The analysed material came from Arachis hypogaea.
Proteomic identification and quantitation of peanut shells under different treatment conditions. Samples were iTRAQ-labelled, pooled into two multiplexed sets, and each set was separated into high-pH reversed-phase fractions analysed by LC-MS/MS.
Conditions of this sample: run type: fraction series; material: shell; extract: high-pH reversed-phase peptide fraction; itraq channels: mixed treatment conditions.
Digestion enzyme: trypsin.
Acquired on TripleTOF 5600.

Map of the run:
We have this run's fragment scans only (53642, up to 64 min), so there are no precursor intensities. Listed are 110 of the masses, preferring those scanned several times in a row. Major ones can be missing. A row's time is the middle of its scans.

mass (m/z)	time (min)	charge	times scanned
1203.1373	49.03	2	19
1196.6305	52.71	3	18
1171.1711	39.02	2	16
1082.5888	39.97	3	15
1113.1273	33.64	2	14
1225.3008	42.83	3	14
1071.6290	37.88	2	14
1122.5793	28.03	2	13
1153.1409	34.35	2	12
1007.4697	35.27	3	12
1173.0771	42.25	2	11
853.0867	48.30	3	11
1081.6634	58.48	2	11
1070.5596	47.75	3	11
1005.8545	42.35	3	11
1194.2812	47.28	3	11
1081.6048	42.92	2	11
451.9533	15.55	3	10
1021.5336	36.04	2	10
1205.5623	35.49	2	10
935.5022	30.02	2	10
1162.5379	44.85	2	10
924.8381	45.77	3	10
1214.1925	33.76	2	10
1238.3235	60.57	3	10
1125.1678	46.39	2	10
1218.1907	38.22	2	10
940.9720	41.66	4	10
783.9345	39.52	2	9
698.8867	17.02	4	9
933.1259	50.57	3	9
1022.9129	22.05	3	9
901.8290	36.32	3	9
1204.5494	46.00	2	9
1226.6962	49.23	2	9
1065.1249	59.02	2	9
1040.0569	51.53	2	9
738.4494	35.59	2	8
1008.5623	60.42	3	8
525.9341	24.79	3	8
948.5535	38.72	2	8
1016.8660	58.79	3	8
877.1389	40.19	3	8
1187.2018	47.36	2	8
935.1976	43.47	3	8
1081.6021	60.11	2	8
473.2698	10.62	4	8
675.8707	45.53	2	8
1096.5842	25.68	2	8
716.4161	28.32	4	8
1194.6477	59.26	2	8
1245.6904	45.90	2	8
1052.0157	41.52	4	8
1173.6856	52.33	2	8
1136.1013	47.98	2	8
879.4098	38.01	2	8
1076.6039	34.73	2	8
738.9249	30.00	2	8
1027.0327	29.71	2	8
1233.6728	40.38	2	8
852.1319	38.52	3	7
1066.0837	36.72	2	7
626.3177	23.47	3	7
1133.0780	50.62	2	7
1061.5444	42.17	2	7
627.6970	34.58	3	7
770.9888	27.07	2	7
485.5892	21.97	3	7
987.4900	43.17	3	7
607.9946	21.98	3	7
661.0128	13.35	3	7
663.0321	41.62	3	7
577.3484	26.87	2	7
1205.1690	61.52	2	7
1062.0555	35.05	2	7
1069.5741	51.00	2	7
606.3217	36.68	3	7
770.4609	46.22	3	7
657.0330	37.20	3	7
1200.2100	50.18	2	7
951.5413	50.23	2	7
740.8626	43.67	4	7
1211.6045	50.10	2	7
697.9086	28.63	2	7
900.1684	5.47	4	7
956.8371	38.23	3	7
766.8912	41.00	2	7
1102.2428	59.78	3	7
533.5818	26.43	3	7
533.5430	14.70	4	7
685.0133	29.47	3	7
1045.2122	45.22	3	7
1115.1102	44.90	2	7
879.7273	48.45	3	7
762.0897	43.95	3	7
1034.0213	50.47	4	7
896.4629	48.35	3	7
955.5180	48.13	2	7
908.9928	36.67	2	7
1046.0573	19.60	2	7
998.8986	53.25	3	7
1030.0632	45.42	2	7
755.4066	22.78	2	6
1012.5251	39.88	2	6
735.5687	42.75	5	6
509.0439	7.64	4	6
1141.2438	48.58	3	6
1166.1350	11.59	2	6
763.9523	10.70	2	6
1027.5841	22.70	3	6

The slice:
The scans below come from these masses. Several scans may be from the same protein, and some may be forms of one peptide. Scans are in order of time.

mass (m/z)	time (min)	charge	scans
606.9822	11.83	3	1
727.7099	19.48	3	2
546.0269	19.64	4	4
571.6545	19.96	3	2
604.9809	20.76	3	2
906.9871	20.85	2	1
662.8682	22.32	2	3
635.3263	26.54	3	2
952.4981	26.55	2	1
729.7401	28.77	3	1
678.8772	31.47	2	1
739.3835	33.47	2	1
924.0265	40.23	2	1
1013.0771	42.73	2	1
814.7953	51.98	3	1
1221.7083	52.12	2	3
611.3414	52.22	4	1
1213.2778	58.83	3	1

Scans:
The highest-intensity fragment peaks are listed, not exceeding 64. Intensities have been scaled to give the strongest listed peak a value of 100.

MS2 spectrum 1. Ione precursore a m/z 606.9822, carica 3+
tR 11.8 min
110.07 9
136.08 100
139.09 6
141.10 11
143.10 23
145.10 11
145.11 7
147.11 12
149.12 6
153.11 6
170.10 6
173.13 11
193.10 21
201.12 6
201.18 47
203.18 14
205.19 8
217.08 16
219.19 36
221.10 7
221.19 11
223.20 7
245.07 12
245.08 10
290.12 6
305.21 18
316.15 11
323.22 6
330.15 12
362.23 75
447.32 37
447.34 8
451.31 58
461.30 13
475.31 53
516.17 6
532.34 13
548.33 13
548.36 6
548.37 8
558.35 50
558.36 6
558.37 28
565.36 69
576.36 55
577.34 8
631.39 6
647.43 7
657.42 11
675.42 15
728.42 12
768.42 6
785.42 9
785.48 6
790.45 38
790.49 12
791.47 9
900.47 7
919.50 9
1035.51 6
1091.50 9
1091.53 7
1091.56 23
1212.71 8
Best candidate: [iTRAQ8plex]-GLTVDEDGYNK[iTRAQ8plex] (high, 99%)
Fragment matches:
451.31  y1
565.36  y2
728.42  y3
900.47  y5
362.23  b1
475.31  b2
576.36  b3
675.42  b4
790.45  b5
919.50  b6
1091.56  b8
548.33  y2-NH3
768.42  y4-NH3
558.36  b3-H2O
657.42  b4-H2O
447.32  a2
548.37  a3
647.43  a4
173.13  internal-TV-CO
201.12  internal-TV
217.08  internal-DE-CO
245.07  internal-DE
316.15  internal-TVD
136.08  imm Y
305.21  whole tag

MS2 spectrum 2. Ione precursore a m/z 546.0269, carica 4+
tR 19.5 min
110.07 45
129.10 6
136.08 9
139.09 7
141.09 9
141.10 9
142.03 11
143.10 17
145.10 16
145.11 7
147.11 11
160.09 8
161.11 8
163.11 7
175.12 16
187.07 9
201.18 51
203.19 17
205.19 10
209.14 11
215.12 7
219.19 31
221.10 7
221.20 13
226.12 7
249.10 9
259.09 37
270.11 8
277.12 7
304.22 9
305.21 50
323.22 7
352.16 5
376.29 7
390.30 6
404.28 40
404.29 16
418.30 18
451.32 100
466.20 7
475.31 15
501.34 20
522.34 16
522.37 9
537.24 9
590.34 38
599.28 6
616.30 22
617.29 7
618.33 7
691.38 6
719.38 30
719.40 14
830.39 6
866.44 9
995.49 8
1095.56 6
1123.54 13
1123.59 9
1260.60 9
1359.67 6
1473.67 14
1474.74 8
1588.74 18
Best candidate: [iTRAQ8plex]-VADEFEQHVDNAAK[iTRAQ8plex] (high, 99%)
Fragment matches:
451.32  y1
522.34  y2
404.28  b1
475.31  b2
590.34  b3
719.38  b4
866.44  b5
995.49  b6
1123.54  b7
1260.60  b8
1359.67  b9
1588.74  b11
830.39  b12++
376.29  a1
691.38  a4
352.16  internal-HVD
110.07  imm H
305.21  whole tag

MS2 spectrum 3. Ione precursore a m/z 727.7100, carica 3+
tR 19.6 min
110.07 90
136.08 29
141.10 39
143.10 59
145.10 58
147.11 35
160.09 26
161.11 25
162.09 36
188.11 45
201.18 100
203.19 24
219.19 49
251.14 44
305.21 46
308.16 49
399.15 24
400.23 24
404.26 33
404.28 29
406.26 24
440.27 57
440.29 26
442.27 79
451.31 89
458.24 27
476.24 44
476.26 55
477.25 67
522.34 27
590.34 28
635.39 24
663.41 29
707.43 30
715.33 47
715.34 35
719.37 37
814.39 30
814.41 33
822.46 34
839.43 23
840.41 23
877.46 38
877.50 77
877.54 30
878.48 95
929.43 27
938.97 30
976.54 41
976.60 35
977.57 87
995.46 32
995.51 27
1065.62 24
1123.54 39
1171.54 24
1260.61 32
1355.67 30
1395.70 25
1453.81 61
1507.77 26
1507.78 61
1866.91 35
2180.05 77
Same neutral mass as scan 2, in a different charge state and at about the same time. The peaks in common include scan 2's b1, b3, b6, b7, b8 and y1.
Best candidate: [iTRAQ8plex]-VADEFEQHVDNAAK[iTRAQ8plex] (fairly high, 90%)
Fragment matches:
451.31  y1
707.43  y4
822.46  y5
404.28  b1
590.34  b3
995.51  b6
1123.54  b7
1260.61  b8
110.07  imm H

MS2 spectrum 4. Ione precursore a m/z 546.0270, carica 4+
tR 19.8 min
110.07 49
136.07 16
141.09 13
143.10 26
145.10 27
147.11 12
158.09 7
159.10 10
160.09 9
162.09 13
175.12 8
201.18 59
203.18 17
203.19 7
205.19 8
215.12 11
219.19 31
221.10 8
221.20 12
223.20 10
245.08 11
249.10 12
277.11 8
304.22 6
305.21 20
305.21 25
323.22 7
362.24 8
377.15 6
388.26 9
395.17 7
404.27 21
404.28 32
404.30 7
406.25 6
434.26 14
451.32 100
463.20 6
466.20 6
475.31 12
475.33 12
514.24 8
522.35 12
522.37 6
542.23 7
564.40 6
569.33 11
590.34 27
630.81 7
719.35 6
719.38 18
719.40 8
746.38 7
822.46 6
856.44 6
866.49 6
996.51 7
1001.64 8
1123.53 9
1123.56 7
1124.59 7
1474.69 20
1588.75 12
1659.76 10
Same precursor as scan 2 and at about the same time. Recurring here: that scan's b1, b3, b4, b7, b11, y1 and y2.
Best candidate: [iTRAQ8plex]-VADEFEQHVDNAAK[iTRAQ8plex] (high, 99%)
Fragment matches:
451.32  y1
522.35  y2
822.46  y5
404.28  b1
590.34  b3
719.38  b4
1123.56  b7
630.81  b8++
1474.69  b10
1588.75  b11
1659.76  b12
466.20  internal-HVDN
542.23  internal-FEQH
110.07  imm H
305.21  whole tag

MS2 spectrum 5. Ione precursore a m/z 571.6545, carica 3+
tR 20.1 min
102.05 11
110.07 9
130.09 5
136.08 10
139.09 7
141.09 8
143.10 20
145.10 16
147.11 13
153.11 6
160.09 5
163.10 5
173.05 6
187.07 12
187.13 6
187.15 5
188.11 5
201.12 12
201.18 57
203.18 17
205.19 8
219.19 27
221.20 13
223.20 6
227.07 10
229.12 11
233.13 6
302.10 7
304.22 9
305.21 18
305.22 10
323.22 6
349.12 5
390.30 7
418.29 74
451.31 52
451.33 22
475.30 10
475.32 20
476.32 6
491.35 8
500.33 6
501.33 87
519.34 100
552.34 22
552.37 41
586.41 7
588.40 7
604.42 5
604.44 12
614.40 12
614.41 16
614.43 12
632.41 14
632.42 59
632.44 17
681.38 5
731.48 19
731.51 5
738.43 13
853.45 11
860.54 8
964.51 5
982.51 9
Best candidate: [iTRAQ8plex]-LTIVEDGETK[iTRAQ8plex] (high, 99%)
Fragment matches:
451.31  y1
552.37  y2
738.43  y4
853.45  y5
982.51  y6
418.29  b1
519.34  b2
632.42  b3
731.51  b4
860.54  b5
964.51  y6-H2O
501.33  b2-H2O
614.41  b3-H2O
390.30  a1
491.35  a2
604.44  a3
173.05  internal-DG
187.07  internal-GE
302.10  internal-EDG
102.05  imm E

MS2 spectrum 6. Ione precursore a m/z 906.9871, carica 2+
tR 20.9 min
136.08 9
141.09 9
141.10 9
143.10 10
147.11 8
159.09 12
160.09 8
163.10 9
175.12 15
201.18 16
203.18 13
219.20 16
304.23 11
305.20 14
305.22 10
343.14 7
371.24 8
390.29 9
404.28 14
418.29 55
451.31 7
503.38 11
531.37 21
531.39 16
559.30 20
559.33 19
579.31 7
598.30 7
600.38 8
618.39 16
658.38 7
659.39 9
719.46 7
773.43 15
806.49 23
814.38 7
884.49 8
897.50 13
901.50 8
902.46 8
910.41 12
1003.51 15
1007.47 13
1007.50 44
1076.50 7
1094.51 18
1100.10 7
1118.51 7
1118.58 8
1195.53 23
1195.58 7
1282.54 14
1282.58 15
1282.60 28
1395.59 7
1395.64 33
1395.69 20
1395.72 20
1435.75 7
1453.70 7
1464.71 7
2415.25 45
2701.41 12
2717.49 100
Best candidate: [iTRAQ8plex]-LLSTSPPSESSTFR (high, 99%)
Fragment matches:
175.12  y1
910.41  y8
1007.47  y9
1094.51  y10
1195.58  y11
598.30  y11++
1282.60  y12
1395.69  y13
418.29  b1
531.39  b2
719.46  b4
806.49  b5
1076.50  y10-H2O
503.38  a2

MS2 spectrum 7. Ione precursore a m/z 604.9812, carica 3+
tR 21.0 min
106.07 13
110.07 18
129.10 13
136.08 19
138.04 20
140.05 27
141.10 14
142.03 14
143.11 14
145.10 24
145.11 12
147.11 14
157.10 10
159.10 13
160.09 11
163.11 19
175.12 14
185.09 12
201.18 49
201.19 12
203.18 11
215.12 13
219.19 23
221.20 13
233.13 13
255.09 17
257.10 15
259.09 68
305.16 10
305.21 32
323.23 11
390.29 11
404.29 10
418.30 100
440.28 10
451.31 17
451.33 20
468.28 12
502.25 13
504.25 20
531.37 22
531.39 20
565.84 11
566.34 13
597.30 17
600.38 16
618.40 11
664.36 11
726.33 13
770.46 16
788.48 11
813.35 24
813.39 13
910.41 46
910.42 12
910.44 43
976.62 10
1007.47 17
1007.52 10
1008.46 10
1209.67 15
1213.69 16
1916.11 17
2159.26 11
The same neutral mass as scan 6, at another charge and at about the same time. The peaks in common include scan 6's b1, b2, y1, y8 and y9.
Best candidate: [iTRAQ8plex]-LLSTSPPSESSTFR (high, 99%)
Fragment matches:
175.12  y1
597.30  y5
726.33  y6
813.39  y7
910.42  y8
1007.47  y9
504.25  y9++
418.30  b1
531.39  b2
618.40  b3
305.16  y2-NH3
788.48  b5-H2O

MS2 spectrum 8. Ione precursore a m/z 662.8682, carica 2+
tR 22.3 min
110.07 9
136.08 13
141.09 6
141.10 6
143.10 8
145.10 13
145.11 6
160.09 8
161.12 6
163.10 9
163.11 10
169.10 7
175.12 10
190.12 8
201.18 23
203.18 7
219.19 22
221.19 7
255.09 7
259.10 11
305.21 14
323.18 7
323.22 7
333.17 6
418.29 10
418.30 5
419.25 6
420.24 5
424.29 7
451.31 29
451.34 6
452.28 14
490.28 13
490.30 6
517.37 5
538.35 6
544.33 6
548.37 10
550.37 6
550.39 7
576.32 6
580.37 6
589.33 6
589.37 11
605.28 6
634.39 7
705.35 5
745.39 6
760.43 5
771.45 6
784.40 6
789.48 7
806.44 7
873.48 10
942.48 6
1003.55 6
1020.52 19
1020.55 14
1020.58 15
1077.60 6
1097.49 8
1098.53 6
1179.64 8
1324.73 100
Best candidate: [iTRAQ8plex]-FLSEAGIQR (fairly high, 90%)
Fragment matches:
175.12  y1
544.33  y5
873.48  y8
452.28  b1
634.39  b3-H2O
424.29  a1
305.21  whole tag

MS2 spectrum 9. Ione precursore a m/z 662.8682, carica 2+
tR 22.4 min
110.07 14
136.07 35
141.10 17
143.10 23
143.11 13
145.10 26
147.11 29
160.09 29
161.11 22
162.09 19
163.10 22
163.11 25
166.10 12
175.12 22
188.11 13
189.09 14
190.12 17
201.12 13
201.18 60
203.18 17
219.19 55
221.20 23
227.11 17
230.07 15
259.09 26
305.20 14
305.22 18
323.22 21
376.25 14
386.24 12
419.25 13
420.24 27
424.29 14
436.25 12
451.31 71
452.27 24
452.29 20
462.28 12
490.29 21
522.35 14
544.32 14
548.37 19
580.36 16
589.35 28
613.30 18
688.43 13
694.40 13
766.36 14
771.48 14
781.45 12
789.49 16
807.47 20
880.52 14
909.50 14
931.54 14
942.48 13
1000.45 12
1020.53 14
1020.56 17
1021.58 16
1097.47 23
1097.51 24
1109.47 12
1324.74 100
Same precursor as scan 8 and at about the same time. The peaks in common include scan 8's b1, y1 and y5.
Best candidate: [iTRAQ8plex]-FLSEAGIQR (fairly high, 90%)
Fragment matches:
175.12  y1
544.32  y5
452.29  b1
781.45  b4
909.50  b6
424.29  a1

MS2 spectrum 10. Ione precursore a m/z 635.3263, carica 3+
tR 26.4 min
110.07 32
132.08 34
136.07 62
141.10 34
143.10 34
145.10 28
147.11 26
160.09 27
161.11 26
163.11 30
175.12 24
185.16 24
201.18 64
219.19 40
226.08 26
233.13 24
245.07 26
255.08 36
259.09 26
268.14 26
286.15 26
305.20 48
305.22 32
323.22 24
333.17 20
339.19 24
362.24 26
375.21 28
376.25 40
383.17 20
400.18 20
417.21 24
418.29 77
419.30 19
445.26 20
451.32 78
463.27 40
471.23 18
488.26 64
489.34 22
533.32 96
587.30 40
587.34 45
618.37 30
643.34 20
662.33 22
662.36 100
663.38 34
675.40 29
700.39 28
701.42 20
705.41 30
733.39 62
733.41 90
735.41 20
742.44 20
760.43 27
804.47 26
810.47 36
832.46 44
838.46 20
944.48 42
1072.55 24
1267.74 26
Best candidate: [iTRAQ8plex]-LDEAVQDEIVANQR (fairly high, 90%)
Fragment matches:
488.26  y4
944.48  y8
1072.55  y9
533.32  b2
662.36  b3
733.41  b4
832.46  b5
286.15  y2-NH3
471.23  y4-NH3
705.41  a4

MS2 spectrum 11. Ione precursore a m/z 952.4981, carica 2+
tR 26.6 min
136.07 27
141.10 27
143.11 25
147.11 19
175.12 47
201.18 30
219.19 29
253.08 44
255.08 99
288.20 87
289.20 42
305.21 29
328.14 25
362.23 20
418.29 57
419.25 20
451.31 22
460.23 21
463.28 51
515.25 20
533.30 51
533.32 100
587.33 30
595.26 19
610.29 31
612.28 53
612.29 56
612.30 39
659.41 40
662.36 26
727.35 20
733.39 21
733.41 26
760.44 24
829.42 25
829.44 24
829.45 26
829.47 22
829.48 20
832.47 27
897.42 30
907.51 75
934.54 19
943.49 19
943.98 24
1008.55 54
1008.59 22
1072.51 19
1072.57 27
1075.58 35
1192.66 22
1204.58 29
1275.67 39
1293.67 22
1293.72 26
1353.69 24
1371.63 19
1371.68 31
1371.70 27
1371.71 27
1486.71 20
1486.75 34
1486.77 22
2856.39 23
Same neutral mass as scan 10, at another charge and at about the same time. Recurring here: that scan's b2, b3, b4 and b5.
Best candidate: [iTRAQ8plex]-LDEAVQDEIVANQR (high, 99%)
Fragment matches:
175.12  y1
587.33  y5
829.45  y7
1072.51  y9
1371.68  y12
1486.71  y13
418.29  b1
533.32  b2
662.36  b3
733.41  b4
832.47  b5
1204.58  b8
1353.69  y12-H2O
943.49  precursor-H2O++
943.98  precursor-NH3++

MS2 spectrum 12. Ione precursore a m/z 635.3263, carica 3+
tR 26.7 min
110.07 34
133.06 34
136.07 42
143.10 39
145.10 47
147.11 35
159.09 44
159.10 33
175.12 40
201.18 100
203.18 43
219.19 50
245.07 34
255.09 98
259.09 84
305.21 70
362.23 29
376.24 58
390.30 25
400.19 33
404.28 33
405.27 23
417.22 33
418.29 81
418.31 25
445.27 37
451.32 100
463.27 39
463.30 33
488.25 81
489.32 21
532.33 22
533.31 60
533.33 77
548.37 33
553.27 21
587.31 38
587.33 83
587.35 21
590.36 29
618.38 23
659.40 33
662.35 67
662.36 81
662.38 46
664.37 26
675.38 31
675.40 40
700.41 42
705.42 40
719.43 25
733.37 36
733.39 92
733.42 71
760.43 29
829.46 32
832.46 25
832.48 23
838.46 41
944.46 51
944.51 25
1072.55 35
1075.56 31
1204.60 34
The same precursor as scan 10 and at about the same time. The peaks in common include that scan's b2, b3, y4, y8 and y9.
Best candidate: [iTRAQ8plex]-LDEAVQDEIVANQR (high, 99%)
Fragment matches:
175.12  y1
417.22  y3
488.25  y4
587.33  y5
700.41  y6
829.46  y7
944.46  y8
1072.55  y9
418.29  b1
533.33  b2
662.36  b3
733.39  b4
832.48  b5
1075.56  b7
1204.60  b8
400.19  y3-NH3
390.30  a1
305.21  whole tag

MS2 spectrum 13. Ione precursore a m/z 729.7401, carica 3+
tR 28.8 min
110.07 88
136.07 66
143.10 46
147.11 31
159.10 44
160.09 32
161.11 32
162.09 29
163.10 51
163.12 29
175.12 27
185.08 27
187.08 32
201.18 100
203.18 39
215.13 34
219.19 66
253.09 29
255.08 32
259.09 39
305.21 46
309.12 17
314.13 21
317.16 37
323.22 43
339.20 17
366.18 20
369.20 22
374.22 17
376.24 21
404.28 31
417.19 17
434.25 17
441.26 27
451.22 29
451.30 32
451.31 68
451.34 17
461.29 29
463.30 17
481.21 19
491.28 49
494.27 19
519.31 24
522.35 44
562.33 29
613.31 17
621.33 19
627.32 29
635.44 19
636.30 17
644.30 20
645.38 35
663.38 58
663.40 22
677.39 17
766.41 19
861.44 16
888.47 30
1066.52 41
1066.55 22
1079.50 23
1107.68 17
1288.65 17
Best candidate: [iTRAQ8plex]-WATPQLHDIDALAK[iTRAQ8plex] (fairly high, 90%)
Fragment matches:
451.31  y1
522.35  y2
635.44  y3
491.28  b1
562.33  b2
663.38  b3
463.30  a1
110.07  imm H
305.21  whole tag

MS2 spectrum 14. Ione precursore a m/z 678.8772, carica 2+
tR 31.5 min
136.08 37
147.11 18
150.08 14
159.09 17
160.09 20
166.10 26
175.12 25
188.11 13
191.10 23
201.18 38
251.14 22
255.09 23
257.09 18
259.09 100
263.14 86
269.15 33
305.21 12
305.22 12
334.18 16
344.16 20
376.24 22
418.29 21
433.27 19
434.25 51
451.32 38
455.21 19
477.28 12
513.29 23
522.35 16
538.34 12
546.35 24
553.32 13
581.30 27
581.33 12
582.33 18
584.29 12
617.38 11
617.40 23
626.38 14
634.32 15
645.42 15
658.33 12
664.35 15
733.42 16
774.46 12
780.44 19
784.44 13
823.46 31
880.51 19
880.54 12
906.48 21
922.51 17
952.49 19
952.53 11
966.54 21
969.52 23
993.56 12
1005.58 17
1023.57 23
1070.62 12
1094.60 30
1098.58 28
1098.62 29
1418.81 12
Best candidate: [iTRAQ8plex]-QIAYGSVAPF (high, 98%)
Fragment matches:
263.14  y2
334.18  y3
433.27  b1
546.35  b2
617.40  b3
780.44  b4
1023.57  b7
1094.60  b8
906.48  y9-H2O
1005.58  b7-H2O
136.08  imm Y

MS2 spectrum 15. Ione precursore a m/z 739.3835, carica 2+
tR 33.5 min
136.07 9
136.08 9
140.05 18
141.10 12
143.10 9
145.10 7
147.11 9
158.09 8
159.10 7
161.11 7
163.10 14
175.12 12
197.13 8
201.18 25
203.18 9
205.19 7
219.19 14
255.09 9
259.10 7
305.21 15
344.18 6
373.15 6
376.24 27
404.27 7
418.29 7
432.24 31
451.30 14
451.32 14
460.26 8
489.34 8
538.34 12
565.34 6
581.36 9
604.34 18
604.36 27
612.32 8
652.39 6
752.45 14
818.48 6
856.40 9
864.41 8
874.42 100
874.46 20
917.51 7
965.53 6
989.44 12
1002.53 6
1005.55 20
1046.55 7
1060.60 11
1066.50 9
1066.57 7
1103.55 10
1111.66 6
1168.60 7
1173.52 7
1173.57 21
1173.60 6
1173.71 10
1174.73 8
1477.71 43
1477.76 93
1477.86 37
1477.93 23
Best candidate: [iTRAQ8plex]-ALDPVMDAWR (high, 99%)
Fragment matches:
175.12  y1
432.24  y3
874.42  y7
989.44  y8
376.24  b1
489.34  b2
604.36  b3
1046.55  b7
158.09  y1-NH3
344.18  y2-NH3
856.40  y7-H2O
1477.76  precursor
373.15  internal-DAW
305.21  whole tag

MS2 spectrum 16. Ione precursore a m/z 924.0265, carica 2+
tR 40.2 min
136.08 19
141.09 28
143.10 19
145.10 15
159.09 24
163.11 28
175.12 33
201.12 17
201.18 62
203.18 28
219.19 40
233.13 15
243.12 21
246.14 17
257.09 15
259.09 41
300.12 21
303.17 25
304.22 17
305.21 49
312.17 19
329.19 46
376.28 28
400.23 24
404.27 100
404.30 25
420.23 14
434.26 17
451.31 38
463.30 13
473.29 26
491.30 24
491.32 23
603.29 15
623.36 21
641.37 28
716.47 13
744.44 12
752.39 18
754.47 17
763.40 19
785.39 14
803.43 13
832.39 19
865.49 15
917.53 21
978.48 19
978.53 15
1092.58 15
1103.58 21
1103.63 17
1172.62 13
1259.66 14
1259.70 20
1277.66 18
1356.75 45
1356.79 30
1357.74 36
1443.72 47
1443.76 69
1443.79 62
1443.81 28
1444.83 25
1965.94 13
Best candidate: [iTRAQ8plex]-VSPGVWYLQLAPGR (high, 99%)
Fragment matches:
175.12  y1
329.19  y3
400.23  y4
641.37  y6
754.47  y7
917.53  y8
1103.58  y9
1259.70  y11
1356.75  y12
1443.79  y13
491.32  b2
744.44  b5
312.17  y3-NH3
473.29  b2-H2O
376.28  a1
716.47  a5
603.29  internal-PGVWY
136.08  imm Y
159.09  imm W

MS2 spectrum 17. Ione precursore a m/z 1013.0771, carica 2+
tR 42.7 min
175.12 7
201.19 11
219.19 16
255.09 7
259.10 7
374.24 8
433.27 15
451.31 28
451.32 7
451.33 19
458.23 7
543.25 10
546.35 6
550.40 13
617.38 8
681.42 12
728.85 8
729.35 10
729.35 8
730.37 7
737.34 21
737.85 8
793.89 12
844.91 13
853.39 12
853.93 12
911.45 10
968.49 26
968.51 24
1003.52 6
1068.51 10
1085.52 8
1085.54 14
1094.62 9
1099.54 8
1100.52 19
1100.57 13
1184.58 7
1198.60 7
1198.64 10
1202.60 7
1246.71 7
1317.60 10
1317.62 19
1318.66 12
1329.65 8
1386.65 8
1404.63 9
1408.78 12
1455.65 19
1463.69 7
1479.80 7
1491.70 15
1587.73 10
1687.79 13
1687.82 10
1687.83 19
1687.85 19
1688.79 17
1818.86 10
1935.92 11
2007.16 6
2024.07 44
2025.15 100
Against scan 14, the neutral mass is about 668.40 Da heavier. Recurring here: that scan's b1, b2 and b8.
Best candidate: [iTRAQ8plex]-QIAYGSVAPFALLQSR (fairly high, 90%)
Fragment matches:
175.12  y1
1408.78  y13
1479.80  y14
433.27  b1
546.35  b2
617.38  b3
1094.62  b8
2025.15  precursor

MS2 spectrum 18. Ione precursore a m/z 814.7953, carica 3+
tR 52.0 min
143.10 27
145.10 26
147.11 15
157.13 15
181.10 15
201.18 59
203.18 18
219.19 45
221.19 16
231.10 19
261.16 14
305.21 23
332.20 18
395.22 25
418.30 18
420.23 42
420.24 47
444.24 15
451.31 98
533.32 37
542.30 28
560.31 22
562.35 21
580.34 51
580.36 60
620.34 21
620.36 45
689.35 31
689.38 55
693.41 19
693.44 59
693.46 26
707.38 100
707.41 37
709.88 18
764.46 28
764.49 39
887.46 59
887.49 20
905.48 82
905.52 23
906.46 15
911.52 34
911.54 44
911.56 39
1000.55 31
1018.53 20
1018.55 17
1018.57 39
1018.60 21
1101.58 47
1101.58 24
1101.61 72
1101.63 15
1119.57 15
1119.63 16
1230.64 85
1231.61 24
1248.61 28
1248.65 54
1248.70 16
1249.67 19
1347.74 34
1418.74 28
Best candidate: [iTRAQ8plex]-DLSSPTLTEVAIFAIEK[iTRAQ8plex] (high, 99%)
Fragment matches:
451.31  y1
580.36  y2
693.44  y3
764.49  y4
911.54  y5
420.24  b1
533.32  b2
620.36  b3
707.38  b4
905.48  b6
1018.57  b7
1119.63  b8
1248.65  b9
1347.74  b10
1418.74  b11
562.35  y2-H2O
689.38  b4-H2O
887.49  b6-H2O
1000.55  b7-H2O
1101.61  b8-H2O
1230.64  b9-H2O
332.20  internal-AIF

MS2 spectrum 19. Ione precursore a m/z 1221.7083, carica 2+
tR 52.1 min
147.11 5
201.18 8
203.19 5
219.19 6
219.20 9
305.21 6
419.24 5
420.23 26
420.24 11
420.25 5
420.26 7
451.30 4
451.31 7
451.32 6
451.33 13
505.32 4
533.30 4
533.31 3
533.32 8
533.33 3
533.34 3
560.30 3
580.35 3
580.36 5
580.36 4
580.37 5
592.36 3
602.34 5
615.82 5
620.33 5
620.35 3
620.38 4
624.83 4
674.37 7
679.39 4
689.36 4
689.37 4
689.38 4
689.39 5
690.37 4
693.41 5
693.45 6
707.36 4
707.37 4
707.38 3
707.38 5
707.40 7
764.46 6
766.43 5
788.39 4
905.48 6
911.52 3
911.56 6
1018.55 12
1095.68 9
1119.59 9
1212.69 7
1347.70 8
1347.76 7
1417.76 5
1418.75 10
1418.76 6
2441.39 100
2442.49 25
The same neutral mass as scan 18, in a different charge state and at about the same time. The peaks in common include scan 18's b4, b6, b7, b11, y1, y2, y3 and y5.
Best candidate: [iTRAQ8plex]-DLSSPTLTEVAIFAIEK[iTRAQ8plex] (high, 99%)
Fragment matches:
451.32  y1
580.36  y2
693.45  y3
911.56  y5
1095.68  y7
420.24  b1
533.32  b2
620.35  b3
707.38  b4
905.48  b6
1018.55  b7
1418.76  b11
602.34  b3-H2O
689.38  b4-H2O
505.32  a2
592.36  a3
679.39  a4
1212.69  precursor-H2O++
305.21  whole tag

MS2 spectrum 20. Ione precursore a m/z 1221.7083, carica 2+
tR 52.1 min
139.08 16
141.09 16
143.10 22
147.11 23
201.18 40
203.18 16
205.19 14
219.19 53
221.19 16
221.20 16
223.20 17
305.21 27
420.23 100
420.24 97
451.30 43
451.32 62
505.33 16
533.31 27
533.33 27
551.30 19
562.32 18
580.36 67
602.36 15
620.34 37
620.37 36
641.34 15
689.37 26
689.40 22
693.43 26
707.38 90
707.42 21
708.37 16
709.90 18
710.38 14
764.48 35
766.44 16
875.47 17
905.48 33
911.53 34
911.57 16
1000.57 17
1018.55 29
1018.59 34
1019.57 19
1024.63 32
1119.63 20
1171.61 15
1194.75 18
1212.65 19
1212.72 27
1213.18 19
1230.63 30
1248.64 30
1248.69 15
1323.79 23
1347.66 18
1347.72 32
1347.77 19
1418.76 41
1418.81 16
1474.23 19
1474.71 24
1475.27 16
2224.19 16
Same precursor as scan 19 and at about the same time. Recurring here: that scan's b2, b4, b6, b11, y1, y2, y3 and y5.
Best candidate: [iTRAQ8plex]-DLSSPTLTEVAIFAIEK[iTRAQ8plex] (high, 99%)
Fragment matches:
451.32  y1
580.36  y2
693.43  y3
764.48  y4
911.57  y5
1024.63  y6
1194.75  y8
1323.79  y9
420.24  b1
533.33  b2
620.37  b3
707.38  b4
905.48  b6
1018.59  b7
1119.63  b8
1248.64  b9
1347.72  b10
1418.76  b11
602.36  b3-H2O
689.37  b4-H2O
1000.57  b7-H2O
1230.63  b9-H2O
505.33  a2
1213.18  precursor-NH3++
305.21  whole tag

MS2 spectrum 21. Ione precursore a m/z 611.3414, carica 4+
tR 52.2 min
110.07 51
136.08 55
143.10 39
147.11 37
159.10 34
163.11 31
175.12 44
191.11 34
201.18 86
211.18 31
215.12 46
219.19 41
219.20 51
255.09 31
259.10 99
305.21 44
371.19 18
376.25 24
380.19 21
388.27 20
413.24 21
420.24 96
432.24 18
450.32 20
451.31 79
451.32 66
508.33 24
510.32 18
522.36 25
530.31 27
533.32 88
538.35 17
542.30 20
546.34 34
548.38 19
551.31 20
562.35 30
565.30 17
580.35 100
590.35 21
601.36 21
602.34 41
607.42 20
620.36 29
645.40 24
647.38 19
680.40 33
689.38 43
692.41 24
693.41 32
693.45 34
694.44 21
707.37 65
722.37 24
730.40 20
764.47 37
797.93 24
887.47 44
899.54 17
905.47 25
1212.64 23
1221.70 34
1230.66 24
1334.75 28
The same neutral mass as scan 18, at another charge and at about the same time. Recurring here: scan 18's b1, b2, b3, y1, y2, y3 and y4.
Best candidate: [iTRAQ8plex]-DLSSPTLTEVAIFAIEK[iTRAQ8plex] (fairly high, 90%)
Fragment matches:
451.32  y1
580.35  y2
693.45  y3
764.47  y4
420.24  b1
533.32  b2
620.36  b3
562.35  y2-H2O
602.34  b3-H2O
689.38  b4-H2O
887.47  b6-H2O
1230.66  b9-H2O
1221.70  precursor++

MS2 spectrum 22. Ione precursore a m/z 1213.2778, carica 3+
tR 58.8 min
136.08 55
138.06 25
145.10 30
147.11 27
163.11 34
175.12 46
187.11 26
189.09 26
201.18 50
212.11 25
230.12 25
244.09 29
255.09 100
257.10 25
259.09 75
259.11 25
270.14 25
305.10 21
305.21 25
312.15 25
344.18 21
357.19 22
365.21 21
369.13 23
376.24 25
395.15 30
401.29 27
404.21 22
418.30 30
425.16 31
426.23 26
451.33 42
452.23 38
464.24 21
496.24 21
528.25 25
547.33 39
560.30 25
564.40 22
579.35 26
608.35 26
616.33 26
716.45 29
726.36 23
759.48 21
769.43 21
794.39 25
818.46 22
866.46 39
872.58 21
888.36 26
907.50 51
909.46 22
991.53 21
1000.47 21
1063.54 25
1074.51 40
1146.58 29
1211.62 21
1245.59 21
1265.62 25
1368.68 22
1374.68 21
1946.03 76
Best candidate: [iTRAQ8plex]-LEC[Carbamidomethyl]SLLMN[Deamidated]GLVIDPNEEALFNALNEETQR (very low, 30%) or [iTRAQ8plex]-LEC[Carbamidomethyl]SLLMNGLVIDPNEEALFNALNEETQR selected as M+1 (very low, 20%)
A deamidated peptide is hard to tell from a heavier isotope of the unmodified one.
Fragment matches (first sequence):
175.12  y1
1074.51  y9
418.30  b1
547.33  b2
794.39  b4
907.50  b5
305.21  whole tag

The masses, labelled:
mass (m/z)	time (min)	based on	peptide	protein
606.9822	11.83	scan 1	[iTRAQ8plex]-GLTVDEDGYNK[iTRAQ8plex]	Alanine--tRNA ligase (A0A445A7V3)
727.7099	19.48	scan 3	[iTRAQ8plex]-VADEFEQHVDNAAK[iTRAQ8plex]	Alanine--tRNA ligase (A0A445A7V3)
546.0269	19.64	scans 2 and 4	[iTRAQ8plex]-VADEFEQHVDNAAK[iTRAQ8plex]	Alanine--tRNA ligase (A0A445A7V3)
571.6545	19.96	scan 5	[iTRAQ8plex]-LTIVEDGETK[iTRAQ8plex]	Bet v I/Major latex protein domain-containing protein (A0A445AWB9)
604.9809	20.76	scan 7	[iTRAQ8plex]-LLSTSPPSESSTFR	UDP-glucose:glycoprotein glucosyltransferase (A0A445BA60)
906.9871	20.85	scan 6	[iTRAQ8plex]-LLSTSPPSESSTFR	UDP-glucose:glycoprotein glucosyltransferase (A0A445BA60)
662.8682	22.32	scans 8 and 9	[iTRAQ8plex]-FLSEAGIQR	UDP-glucose:glycoprotein glucosyltransferase (A0A445BA60)
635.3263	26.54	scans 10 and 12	[iTRAQ8plex]-LDEAVQDEIVANQR	UDP-glucose:glycoprotein glucosyltransferase (A0A445BA60)
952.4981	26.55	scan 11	[iTRAQ8plex]-LDEAVQDEIVANQR	UDP-glucose:glycoprotein glucosyltransferase (A0A445BA60)
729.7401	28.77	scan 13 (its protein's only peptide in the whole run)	[iTRAQ8plex]-WATPQLHDIDALAK[iTRAQ8plex]	Protein kinase domain-containing protein (A0A445ACU4) (rests on one peptide)
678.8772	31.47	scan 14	[iTRAQ8plex]-QIAYGSVAPF	Nuclear pore complex protein Nup85 (A0A444YUB1)
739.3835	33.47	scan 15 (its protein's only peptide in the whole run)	[iTRAQ8plex]-ALDPVMDAWR	Actin-related protein 5 (A0A444ZW67) (rests on one peptide)
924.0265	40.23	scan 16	[iTRAQ8plex]-VSPGVWYLQLAPGR	UDP-glucose:glycoprotein glucosyltransferase (A0A445BA60)
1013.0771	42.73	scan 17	[iTRAQ8plex]-QIAYGSVAPFALLQSR	Nuclear pore complex protein Nup85 (A0A444YUB1)
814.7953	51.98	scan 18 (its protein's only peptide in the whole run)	[iTRAQ8plex]-DLSSPTLTEVAIFAIEK[iTRAQ8plex]	Cystatin domain-containing protein (A0A445AMF4) (rests on one peptide)
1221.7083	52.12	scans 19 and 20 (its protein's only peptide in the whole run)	[iTRAQ8plex]-DLSSPTLTEVAIFAIEK[iTRAQ8plex]	Cystatin domain-containing protein (A0A445AMF4) (rests on one peptide)
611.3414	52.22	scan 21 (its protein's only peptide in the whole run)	[iTRAQ8plex]-DLSSPTLTEVAIFAIEK[iTRAQ8plex]	Cystatin domain-containing protein (A0A445AMF4) (rests on one peptide)
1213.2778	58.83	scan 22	[iTRAQ8plex]-LEC[Carbamidomethyl]SLLMN[Deamidated]GLVIDPNEEALFNALNEETQR (only a guess)	UDP-glucose:glycoprotein glucosyltransferase (A0A445BA60), if the peptide is right

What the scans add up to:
- Scans 1, 2, 3 and 4: 2 peptides of Alanine--tRNA ligase (Ahy_B03g067845, A0A445A7V3). These scans cover residues 469-479 and 789-802 of its 1048 residues.
- Scans 6, 7, 8, 9, 10, 11, 12 and 16: 4 peptides of UDP-glucose:glycoprotein glucosyltransferase (Ahy_A10g050686, A0A445BA60). These scans cover residues 401-414, 467-480, 745-753 and 1219-1232 of its 1638 residues. Scan 22 may belong here too.
- Scans 14 and 17: 2 peptides of Nuclear pore complex protein Nup85 (Ahy_B06g085370, A0A444YUB1). These scans cover residues 94-109 of its 716 residues.